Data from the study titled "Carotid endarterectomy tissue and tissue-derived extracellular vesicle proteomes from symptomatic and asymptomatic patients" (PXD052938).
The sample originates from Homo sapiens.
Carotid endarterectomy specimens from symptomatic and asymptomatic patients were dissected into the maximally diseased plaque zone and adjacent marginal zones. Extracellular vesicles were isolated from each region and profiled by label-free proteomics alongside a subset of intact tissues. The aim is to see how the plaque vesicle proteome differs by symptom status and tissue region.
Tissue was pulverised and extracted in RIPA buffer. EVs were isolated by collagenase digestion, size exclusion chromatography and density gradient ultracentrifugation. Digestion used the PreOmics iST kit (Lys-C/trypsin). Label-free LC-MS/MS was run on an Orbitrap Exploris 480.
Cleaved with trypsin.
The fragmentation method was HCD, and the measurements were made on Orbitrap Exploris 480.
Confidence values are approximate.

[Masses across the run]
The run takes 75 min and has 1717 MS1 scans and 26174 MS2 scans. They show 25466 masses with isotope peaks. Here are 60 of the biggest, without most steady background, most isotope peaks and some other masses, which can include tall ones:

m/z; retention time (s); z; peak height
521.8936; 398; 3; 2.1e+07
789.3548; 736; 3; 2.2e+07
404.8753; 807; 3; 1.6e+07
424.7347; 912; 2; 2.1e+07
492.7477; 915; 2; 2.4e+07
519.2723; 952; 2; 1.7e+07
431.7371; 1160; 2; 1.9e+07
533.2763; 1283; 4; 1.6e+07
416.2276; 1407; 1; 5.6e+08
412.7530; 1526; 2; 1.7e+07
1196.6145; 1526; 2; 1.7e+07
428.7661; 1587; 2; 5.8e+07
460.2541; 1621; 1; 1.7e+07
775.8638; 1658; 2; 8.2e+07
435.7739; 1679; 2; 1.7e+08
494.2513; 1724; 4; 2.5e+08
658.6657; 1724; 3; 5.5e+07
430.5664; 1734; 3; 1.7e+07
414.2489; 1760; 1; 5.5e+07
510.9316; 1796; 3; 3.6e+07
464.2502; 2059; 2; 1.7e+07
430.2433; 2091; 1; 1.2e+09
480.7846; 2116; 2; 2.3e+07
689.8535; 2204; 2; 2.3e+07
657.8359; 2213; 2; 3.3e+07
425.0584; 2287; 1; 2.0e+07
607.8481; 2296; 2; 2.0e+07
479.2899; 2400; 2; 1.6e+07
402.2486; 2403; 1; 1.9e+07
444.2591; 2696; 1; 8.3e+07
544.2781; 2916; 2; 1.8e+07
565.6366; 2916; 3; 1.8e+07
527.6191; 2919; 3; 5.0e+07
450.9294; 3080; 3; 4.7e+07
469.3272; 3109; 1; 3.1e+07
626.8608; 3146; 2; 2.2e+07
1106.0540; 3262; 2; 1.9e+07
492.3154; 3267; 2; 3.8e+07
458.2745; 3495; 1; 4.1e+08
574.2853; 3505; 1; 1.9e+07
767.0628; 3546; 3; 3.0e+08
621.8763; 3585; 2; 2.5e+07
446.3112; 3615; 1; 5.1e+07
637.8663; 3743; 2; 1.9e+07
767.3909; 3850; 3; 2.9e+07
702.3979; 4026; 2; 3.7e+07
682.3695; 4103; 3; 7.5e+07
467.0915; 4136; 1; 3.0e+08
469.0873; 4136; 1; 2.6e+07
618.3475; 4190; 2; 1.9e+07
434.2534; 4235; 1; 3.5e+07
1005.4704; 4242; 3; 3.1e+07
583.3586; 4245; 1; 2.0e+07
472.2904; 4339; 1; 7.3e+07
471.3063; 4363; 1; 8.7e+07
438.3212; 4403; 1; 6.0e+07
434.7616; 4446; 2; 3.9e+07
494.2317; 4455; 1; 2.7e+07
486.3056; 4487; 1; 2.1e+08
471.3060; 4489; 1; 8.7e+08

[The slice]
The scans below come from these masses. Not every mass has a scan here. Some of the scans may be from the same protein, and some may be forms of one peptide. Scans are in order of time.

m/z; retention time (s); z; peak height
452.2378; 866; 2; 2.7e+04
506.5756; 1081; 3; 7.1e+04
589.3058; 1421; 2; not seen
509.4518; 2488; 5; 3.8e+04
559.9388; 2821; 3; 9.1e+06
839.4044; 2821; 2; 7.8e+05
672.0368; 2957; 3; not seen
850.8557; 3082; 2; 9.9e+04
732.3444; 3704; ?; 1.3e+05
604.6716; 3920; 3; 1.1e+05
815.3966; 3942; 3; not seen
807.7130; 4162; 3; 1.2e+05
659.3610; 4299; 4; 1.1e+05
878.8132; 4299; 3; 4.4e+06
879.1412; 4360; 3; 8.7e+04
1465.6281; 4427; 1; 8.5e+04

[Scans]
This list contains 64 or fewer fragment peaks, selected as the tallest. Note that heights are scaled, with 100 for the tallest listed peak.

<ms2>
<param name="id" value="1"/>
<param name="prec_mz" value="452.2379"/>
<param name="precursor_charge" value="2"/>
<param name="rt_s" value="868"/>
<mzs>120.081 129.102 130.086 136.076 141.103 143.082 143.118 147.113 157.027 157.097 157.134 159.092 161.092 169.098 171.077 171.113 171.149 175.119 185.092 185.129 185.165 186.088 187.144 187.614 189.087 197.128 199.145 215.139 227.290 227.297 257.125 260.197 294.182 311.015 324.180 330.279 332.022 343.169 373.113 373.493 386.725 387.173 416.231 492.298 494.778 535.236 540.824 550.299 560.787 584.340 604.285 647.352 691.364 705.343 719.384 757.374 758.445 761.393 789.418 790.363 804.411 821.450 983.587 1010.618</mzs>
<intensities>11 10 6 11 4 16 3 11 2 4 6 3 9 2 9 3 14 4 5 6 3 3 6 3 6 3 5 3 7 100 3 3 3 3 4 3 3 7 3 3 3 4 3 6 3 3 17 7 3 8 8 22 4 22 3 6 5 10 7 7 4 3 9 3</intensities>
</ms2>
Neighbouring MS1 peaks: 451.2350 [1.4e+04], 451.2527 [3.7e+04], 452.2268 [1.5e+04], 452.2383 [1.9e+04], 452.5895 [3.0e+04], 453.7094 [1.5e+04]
Annotation: 647.352 [y5], 143.082 [b2], 147.113 [y1], 120.081 [imm(F)], 761.393 [y6], 129.102 [y1-18], 550.299 [y4], 130.086 [y1-17], 324.180 [y5^2], 257.125 [b3]
Likeliest peptide: AANPFQQK - good, 95%

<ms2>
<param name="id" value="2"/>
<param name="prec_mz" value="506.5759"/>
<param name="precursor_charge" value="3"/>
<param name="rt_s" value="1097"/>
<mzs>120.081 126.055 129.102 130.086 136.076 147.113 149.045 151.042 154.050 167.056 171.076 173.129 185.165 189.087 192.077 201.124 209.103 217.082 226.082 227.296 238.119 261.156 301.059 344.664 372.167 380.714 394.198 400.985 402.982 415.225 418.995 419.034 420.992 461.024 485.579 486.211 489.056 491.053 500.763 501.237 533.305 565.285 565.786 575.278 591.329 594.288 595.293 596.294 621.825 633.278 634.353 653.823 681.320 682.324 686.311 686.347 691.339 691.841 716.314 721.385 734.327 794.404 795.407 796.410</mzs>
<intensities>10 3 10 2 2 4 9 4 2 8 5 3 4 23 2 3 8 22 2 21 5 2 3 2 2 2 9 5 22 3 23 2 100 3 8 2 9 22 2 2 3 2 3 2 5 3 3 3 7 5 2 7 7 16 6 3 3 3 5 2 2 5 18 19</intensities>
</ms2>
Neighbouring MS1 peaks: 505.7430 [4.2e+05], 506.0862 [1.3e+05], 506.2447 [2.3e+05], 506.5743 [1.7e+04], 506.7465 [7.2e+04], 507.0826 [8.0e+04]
Annotation: 129.102 [y1-18], 120.081 [imm(F)], 209.103 [b2], 686.311 [b13^2], 716.314 [b7], 633.278 [b6], 147.113 [y1], 136.076 [imm(Y)], 486.211 [b5], 575.278 [y5], 130.086 [y1-17], 372.167 [b3], 261.156 [y2]
Likeliest peptide: AHYGGFT(-18.01)VQNEANK - speculative, 20% or AHYGGFTVQNE(-18.01)ANK - speculative, 5%
The fragments leave the site open.

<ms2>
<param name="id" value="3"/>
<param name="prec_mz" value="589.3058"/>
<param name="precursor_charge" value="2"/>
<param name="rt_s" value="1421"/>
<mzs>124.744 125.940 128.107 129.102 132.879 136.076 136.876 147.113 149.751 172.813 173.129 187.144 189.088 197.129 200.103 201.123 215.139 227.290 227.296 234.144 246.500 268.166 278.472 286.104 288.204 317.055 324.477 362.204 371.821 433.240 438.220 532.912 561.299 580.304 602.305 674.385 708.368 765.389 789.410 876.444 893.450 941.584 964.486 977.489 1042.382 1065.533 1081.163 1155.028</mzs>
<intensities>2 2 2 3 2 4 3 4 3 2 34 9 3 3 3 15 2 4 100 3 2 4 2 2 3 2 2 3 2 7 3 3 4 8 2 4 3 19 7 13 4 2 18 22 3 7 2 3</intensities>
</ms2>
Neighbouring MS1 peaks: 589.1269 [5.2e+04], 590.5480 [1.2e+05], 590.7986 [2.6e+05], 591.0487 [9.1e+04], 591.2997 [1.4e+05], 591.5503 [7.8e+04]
Annotation: 173.129 [a2], 977.489 [y9], 201.123 [b2], 876.444 [y8], 580.304 [precursor-18^2], 433.240 [y4], 789.410 [y7], 561.299 [y5], 674.385 [y6], 147.113 [y1], 129.102 [y1-18], 234.144 [y2], 362.204 [y3]
Likeliest peptide: SLTSDLQAQSK - firm, 99%

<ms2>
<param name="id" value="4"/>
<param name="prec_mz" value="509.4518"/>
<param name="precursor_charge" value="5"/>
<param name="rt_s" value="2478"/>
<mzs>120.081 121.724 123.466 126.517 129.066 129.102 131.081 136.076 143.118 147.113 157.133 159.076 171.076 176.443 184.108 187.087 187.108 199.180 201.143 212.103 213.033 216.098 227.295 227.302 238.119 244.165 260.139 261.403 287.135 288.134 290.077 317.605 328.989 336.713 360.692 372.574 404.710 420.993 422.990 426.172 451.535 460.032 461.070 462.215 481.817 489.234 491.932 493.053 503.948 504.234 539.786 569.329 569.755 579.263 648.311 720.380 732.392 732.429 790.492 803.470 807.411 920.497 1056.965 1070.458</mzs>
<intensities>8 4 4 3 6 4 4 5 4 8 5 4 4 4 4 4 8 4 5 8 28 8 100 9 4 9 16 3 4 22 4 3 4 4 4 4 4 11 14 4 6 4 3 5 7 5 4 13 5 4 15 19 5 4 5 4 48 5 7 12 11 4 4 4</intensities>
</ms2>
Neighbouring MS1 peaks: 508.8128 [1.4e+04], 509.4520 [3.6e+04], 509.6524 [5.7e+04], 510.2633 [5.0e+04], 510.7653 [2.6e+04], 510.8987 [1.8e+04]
Annotation: 539.786 [y10^2], 807.411 [y7], 216.098 [b2], 147.113 [y1], 462.215 [b9^2], 129.102 [y1-18], 491.932 [y14^3], 720.380 [y6], 920.497 [y8], 287.135 [b3], 360.692 [y6^2], 1070.458 [b10]
Likeliest peptide: TNAVAHVDDM(+15.99)PNALSALSDLHAHK - good, 85%

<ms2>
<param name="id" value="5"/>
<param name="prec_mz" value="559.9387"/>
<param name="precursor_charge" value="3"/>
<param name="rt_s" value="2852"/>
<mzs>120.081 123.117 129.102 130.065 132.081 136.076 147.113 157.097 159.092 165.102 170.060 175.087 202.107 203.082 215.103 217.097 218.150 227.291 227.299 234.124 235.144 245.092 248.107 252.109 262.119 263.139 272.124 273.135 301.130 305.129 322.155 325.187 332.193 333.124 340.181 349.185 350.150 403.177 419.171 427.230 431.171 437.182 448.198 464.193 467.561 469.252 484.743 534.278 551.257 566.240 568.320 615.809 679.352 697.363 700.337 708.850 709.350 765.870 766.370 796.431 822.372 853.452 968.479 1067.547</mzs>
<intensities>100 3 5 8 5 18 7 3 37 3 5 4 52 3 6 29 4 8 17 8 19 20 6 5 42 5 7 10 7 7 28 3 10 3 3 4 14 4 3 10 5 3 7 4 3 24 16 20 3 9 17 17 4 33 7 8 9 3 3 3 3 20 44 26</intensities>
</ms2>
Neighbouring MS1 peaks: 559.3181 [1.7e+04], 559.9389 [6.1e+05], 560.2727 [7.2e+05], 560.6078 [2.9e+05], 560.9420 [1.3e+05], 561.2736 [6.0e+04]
Annotation: 120.081 [imm(F)], 968.479 [y9], 262.119 [b2], 159.092 [imm(W)], 697.363 [y6], 322.155 [int. WY-28], 1067.547 [y10], 469.252 [y4], 534.278 [y10^2], 853.452 [y8], 245.092 [b2-17], 235.144 [int. YV-28], 136.076 [imm(Y)], 568.320 [y5], 615.809 [y11^2], 484.743 [y9^2], 350.150 [int. WY], 273.135 [int. NW-28], 427.230 [y8^2], 332.193 [y3], 709.350 [y12^2 iso1], 234.124 [a2], 708.850 [y12^2], 147.113 [y1], 700.337 [y12-17^2], 301.130 [int. NW], 272.124 [int. VDG], 448.198 [b3], 215.103 [int. VD], 129.102 [y1-18], 263.139 [int. YV], 431.171 [b3-17], 252.109 [int. HN], 464.193 [int. NWY], 679.352 [y6-18], 218.150 [y2], 349.185 [y6^2], 340.181 [y6-18^2], 796.431 [y7], 766.370 [y13^2 iso1], 157.097 [int. GV], 765.870 [y13^2]
Likeliest peptide: FNWYVDGVEVHNAK - firm, 99%

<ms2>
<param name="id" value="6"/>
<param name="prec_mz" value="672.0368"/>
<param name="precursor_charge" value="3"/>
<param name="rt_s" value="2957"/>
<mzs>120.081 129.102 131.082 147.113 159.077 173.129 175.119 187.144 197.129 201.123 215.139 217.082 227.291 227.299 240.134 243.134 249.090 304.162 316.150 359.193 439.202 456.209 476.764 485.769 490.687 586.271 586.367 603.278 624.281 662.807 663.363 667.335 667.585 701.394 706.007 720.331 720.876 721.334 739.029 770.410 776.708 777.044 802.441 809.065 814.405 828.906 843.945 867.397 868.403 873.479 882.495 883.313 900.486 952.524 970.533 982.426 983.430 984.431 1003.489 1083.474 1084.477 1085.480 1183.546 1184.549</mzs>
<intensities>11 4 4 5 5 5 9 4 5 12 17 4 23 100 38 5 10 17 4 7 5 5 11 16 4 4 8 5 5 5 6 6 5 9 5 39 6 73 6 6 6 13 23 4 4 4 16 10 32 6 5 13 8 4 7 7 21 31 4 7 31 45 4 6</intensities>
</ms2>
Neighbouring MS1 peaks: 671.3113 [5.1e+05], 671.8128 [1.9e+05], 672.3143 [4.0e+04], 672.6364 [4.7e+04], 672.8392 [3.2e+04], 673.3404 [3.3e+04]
Annotation: 215.139 [b2], 843.945 [y15^2], 120.081 [imm(F)], 900.486 [y16^2], 770.410 [y14^2], 720.876 [y13^2], 663.363 [y12^2], 147.113 [y1], 197.129 [b2-18], 129.102 [y1-18], 187.144 [a2]
Likeliest peptide: LTLFVN(+0.98)GQPRPLESSQVK - good, 90%

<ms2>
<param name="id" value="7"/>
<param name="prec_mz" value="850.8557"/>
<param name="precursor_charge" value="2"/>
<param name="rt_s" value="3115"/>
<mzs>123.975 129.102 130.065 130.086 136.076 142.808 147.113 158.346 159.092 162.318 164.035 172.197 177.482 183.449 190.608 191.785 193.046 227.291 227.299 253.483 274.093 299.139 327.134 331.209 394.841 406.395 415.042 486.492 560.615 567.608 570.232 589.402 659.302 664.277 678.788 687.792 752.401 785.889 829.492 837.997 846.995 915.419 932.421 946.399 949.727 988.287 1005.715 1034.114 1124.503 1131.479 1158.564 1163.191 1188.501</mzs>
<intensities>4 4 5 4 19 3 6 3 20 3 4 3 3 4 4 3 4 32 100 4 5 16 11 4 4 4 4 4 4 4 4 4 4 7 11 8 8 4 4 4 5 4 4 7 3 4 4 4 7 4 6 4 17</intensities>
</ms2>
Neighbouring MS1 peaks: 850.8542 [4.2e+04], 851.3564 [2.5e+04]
Annotation: 159.092 [imm(W)], 136.076 [imm(Y)], 1188.501 [y10], 299.139 [a2], 678.788 [y11-18^2], 327.134 [b2], 687.792 [y11^2], 664.277 [y5-18], 946.399 [y7], 147.113 [y1], 570.232 [b4], 1131.479 [y9], 129.102 [y1-18], 130.086 [y1-17]
Likeliest peptide: YYWGGQYTWDM(+31.99)AK - speculative, 20% or YYWGGQYTW(+31.99)DMAK - speculative, 20%
The fragments leave the site open.

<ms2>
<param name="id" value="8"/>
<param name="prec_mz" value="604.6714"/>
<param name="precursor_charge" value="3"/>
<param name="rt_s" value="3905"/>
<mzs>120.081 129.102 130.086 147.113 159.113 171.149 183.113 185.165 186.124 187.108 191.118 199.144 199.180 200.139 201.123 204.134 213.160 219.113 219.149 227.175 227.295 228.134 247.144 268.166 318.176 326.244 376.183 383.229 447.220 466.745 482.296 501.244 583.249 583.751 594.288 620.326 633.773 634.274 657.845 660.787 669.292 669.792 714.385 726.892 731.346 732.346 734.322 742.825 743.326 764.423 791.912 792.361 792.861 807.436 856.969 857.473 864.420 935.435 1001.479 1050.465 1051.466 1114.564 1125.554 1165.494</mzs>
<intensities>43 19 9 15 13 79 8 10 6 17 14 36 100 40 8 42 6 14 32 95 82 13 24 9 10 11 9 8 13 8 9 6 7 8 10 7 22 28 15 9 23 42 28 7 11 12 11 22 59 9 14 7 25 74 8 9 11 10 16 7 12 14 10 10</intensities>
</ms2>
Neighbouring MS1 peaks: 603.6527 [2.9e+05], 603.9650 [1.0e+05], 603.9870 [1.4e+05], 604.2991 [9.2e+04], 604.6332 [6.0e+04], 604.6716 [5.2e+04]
Annotation: 171.149 [a2], 807.436 [y14^2], 204.134 [y2], 199.144 [b2], 714.385 [y12^2], 129.102 [y1-18], 187.108 [y2-17], 1001.479 [y8], 147.113 [y1], 657.845 [y11^2], 1114.564 [y9], 864.420 [y7], 318.176 [y3], 130.086 [y1-17], 857.473 [y15^2 iso1], 268.166 [b3-18], 856.969 [y15^2], 501.244 [y8^2], 186.124 [y2-18]
Likeliest peptide: VVSVLTVLHQDW(+3.99)LNGK - good, 85%

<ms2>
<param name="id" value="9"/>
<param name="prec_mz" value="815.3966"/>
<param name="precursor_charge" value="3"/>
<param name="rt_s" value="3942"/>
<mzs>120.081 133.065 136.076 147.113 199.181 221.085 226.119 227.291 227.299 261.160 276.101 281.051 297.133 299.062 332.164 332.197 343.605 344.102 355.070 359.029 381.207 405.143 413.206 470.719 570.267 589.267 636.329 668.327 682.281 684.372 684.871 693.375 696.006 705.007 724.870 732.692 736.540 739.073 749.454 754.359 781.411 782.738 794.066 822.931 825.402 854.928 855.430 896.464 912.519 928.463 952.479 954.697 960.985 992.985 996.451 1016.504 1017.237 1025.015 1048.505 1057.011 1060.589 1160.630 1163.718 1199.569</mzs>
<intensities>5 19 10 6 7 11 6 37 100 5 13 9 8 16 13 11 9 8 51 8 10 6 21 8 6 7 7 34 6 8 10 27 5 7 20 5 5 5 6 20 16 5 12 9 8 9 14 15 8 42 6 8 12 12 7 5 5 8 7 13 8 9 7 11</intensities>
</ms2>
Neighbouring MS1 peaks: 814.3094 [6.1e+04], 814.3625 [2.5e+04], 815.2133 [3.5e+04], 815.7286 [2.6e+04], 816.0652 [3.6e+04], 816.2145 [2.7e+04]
Annotation: 928.463 [y16^2], 668.327 [y12^2], 724.870 [y13^2], 781.411 [y14^2], 896.464 [y16-64^2], 855.430 [y15^2 iso1], 1057.011 [y18^2], 332.164 [b3], 992.985 [y17^2], 960.985 [y17-64^2], 794.066 [precursor-64^3], 854.928 [y15^2], 822.931 [y15-64^2], 1025.015 [y18-64^2], 589.267 [b5], 705.007 [y18^3], 996.451 [b8], 1048.505 [y18-17^2], 570.267 [y10^2], 405.143 [int. M(+15.99)QE], 120.081 [imm(F)]
Likeliest peptide: LAM(+15.99)QEFM(+15.99)ILPVGAESFRDAMR - good, 90%

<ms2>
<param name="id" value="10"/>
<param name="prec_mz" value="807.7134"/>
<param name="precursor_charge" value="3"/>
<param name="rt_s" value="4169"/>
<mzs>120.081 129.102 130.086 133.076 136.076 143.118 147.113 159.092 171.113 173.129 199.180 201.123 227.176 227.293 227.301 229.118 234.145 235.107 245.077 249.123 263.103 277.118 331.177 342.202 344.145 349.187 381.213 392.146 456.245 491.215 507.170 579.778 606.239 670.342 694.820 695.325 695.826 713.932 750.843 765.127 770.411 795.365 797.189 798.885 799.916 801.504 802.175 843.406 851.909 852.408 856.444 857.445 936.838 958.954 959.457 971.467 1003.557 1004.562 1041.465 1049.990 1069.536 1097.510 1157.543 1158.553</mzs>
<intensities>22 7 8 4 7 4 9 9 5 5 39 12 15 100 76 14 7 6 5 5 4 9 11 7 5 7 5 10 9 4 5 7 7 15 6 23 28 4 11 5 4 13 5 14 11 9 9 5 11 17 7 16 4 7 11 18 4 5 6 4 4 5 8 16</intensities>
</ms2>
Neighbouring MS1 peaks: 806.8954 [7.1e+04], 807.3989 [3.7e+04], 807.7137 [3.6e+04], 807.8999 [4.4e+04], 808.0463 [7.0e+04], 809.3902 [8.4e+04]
Annotation: 695.826 [y12^2 iso1], 695.325 [y12^2], 120.081 [imm(F)], 852.408 [y15^2 iso1], 229.118 [b2], 795.365 [y14^2], 201.123 [a2], 750.843 [y13-18^2], 851.909 [y15^2], 331.177 [y2-18], 959.457 [y17^2 iso1], 147.113 [y1], 159.092 [imm(W)], 130.086 [y1-17], 129.102 [y1-18], 349.187 [y2], 958.954 [y17^2]
Likeliest peptide: IDFEDVIAEPEGTHSFDGIW(+15.99)K - tentative, 40%

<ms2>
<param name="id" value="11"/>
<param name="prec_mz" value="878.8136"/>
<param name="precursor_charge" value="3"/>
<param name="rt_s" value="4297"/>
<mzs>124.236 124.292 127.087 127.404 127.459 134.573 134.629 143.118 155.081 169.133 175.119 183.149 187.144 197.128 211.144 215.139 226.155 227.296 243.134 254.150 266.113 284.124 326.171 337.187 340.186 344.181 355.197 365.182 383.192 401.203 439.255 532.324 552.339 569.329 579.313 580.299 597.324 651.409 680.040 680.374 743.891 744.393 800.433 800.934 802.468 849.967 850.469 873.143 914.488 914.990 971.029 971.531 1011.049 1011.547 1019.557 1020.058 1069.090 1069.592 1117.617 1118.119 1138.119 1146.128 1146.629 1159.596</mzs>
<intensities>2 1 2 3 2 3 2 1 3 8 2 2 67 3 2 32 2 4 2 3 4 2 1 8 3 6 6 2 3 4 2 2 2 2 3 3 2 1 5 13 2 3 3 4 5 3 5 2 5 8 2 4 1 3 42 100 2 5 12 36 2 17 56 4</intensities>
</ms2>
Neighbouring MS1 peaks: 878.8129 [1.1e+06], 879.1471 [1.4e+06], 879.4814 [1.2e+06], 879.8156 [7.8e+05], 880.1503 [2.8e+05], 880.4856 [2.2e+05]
Annotation: 1020.058 [y17^2 iso1], 187.144 [a2], 1019.557 [y17^2], 215.139 [b2], 1146.128 [y20^2], 1117.617 [y19^2], 914.990 [y15^2 iso1], 344.181 [b3], 850.469 [y14^2 iso1], 914.488 [y15^2], 802.468 [y6], 800.934 [y13^2 iso1], 401.203 [b4], 1159.596 [y9], 971.531 [y16^2 iso1], 266.113 [int. EGP-18], 849.967 [y14^2], 580.299 [y9^2], 383.192 [b4-18], 1011.547 [y17-17^2 iso1], 340.186 [int. PLE], 254.150 [int. GPV], 744.393 [y12^2 iso1], 197.128 [b2-18], 800.433 [y13^2], 579.313 [b6-18], 155.081 [int. GP], 183.149 [int. PL-28], 597.324 [b6], 569.329 [a6], 439.255 [int. VPLE], 743.891 [y12^2], 873.143 [precursor-17^3], 175.119 [y1], 127.087 [int. GP-28], 552.339 [int. PLEVI], 284.124 [int. EGP], 971.029 [y16^2], 243.134 [int. LE], 1069.090 [y18^2], 532.324 [y4], 211.144 [int. PL], 1011.049 [y17-17^2], 326.171 [b3-18], 651.409 [int. PLEVIV]
Likeliest peptide: TLEGPVPLEVIVIDQNDNRPIFR - firm, 99%

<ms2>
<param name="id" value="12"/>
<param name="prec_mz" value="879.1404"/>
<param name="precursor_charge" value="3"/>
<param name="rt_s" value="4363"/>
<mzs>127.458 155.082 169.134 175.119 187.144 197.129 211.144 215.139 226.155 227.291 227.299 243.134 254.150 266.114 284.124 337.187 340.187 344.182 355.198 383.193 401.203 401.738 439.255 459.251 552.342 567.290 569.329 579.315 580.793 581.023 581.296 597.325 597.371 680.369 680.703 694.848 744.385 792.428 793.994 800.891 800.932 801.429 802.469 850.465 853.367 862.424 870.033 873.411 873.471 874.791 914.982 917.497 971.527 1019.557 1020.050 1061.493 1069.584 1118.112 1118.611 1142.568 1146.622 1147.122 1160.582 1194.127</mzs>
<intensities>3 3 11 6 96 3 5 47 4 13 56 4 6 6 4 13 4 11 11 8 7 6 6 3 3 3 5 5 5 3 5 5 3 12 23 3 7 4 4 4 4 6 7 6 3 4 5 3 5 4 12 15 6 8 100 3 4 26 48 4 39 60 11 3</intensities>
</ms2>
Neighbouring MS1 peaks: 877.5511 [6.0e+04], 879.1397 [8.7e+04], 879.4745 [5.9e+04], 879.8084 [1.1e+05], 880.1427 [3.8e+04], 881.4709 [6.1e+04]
Against scan 11, the neutral mass is about 0.98 Da heavier. Shared peaks include that scan's b2, b3, b4, b6, y1 and y6. Moved by the same mass, divided by the ion's charge: that scan's y9 to 1160.582, y9^2 to 580.793, y12^2 to 744.385, y13^2 to 800.932, y14^2 to 850.465.
Annotation: 1020.050 [y17^2], 187.144 [a2], 1147.122 [y20^2 iso1], 1118.611 [y19^2 iso1], 215.139 [b2], 1146.622 [y20^2], 1118.112 [y19^2], 917.497 [y7], 914.982 [y15^2], 1160.582 [y9], 344.182 [b3], 383.193 [b4-18], 802.469 [y6], 401.203 [b4], 744.385 [y12^2], 971.527 [y16^2], 801.429 [y13^2 iso1], 175.119 [y1], 439.255 [int. VPLE], 266.114 [int. EGP-18], 401.738 [y6^2], 254.150 [int. GPV], 850.465 [y14^2], 211.144 [int. PL], 581.296 [y9^2 iso1], 597.325 [b6], 873.471 [precursor-17^3], 569.329 [a6], 579.315 [b6-18], 580.793 [y9^2], 243.134 [int. LE], 1069.584 [y18^2], 1142.568 [y9-18], 800.932 [y13^2], 340.187 [int. PLE], 284.124 [int. EGP], 155.082 [int. GP], 552.342 [int. PLEVI], 459.251 [y7^2], 694.848 [y11^2], 197.129 [b2-18]
Likeliest peptide: TLEGPVPLEVIVIDQN(+0.98)DNRPIFR - good, 90% or TLEGPVPLEVIVIDQ(+0.98)NDNRPIFR - speculative, 10%
The fragments leave the site open.

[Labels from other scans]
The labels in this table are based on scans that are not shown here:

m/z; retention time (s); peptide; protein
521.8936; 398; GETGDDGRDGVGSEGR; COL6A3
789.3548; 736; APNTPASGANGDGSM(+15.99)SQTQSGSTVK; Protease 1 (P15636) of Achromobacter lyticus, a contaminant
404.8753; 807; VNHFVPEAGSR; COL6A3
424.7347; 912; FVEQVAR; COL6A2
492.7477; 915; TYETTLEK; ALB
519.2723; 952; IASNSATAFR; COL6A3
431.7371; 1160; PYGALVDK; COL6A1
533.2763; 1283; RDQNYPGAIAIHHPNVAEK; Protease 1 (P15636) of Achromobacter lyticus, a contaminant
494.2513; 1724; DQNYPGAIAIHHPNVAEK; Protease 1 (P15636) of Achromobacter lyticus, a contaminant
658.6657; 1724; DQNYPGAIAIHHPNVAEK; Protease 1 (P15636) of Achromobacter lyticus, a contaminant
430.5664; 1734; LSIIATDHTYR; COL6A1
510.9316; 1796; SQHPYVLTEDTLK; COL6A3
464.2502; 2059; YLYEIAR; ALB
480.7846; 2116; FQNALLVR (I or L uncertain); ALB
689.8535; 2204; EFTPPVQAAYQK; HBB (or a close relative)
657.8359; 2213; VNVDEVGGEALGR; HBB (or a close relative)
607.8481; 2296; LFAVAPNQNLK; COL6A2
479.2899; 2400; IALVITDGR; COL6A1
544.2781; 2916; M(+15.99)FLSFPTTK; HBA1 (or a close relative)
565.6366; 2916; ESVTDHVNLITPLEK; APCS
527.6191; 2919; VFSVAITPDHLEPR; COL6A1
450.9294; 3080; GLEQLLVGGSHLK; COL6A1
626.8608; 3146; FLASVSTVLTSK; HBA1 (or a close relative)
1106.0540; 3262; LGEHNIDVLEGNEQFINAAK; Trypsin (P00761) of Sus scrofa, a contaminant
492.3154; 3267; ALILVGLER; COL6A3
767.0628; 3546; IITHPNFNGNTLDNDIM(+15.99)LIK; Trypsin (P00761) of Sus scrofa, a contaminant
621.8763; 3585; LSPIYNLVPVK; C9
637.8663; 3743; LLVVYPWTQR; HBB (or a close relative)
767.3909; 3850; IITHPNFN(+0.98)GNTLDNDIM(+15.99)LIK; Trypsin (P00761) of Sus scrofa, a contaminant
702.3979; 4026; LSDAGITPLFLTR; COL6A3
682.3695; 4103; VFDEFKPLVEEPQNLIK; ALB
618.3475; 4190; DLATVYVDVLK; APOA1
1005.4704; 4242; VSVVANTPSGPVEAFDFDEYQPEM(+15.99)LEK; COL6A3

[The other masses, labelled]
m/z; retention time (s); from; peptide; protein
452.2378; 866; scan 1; AANPFQQK; TTYH3
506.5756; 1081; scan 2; AHYGGFT(-18.01)VQNEANK (only a guess); FGB, if the peptide is right
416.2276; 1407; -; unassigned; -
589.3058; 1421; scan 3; SLTSDLQAQSK; VTN
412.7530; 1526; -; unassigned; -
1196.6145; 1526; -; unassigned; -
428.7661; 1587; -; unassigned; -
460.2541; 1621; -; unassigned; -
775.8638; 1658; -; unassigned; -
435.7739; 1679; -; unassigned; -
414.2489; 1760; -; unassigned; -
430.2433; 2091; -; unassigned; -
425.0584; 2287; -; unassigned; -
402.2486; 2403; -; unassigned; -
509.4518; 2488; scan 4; TNAVAHVDDM(+15.99)PNALSALSDLHAHK; HBA1 (or a close relative)
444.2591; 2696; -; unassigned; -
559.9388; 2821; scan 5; FNWYVDGVEVHNAK; Immunoglobulin gamma-1 heavy chain (P0DOX5) (or a close relative)
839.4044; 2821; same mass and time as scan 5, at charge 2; FNWYVDGVEVHNAK; Immunoglobulin gamma-1 heavy chain (P0DOX5) (or a close relative)
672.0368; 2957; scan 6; LTLFVN(+0.98)GQPRPLESSQVK; TFG
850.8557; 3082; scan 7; YYWGGQYTWDM(+31.99)AK (only a guess); FGB, if the peptide is right
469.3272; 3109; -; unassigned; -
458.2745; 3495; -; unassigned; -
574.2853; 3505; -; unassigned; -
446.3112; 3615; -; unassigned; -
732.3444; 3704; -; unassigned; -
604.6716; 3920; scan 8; VVSVLTVLHQDW(+3.99)LNGK; Immunoglobulin gamma-1 heavy chain (P0DOX5) (or a close relative)
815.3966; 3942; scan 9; LAM(+15.99)QEFM(+15.99)ILPVGAESFRDAMR; ENO2
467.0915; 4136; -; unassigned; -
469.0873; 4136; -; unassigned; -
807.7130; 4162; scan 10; IDFEDVIAEPEGTHSFDGIW(+15.99)K (only a guess); CAV1, if the peptide is right
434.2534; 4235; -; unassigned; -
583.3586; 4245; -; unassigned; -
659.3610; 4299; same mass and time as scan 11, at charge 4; TLEGPVPLEVIVIDQNDNRPIFR; CDH13
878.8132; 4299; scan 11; TLEGPVPLEVIVIDQNDNRPIFR; CDH13
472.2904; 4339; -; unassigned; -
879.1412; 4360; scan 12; TLEGPVPLEVIVIDQN(+0.98)DNRPIFR (site uncertain); CDH13
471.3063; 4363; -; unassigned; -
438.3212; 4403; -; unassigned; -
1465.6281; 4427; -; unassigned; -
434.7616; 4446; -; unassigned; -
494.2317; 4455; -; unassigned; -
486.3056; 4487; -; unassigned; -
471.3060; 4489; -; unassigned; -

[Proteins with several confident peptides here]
- Scans 5 and 8: 2 peptides of Immunoglobulin gamma-1 heavy chain (P0DOX5). These scans cover residues 277-290 and 304-319 of its 449 residues. Each could also come from a close relative.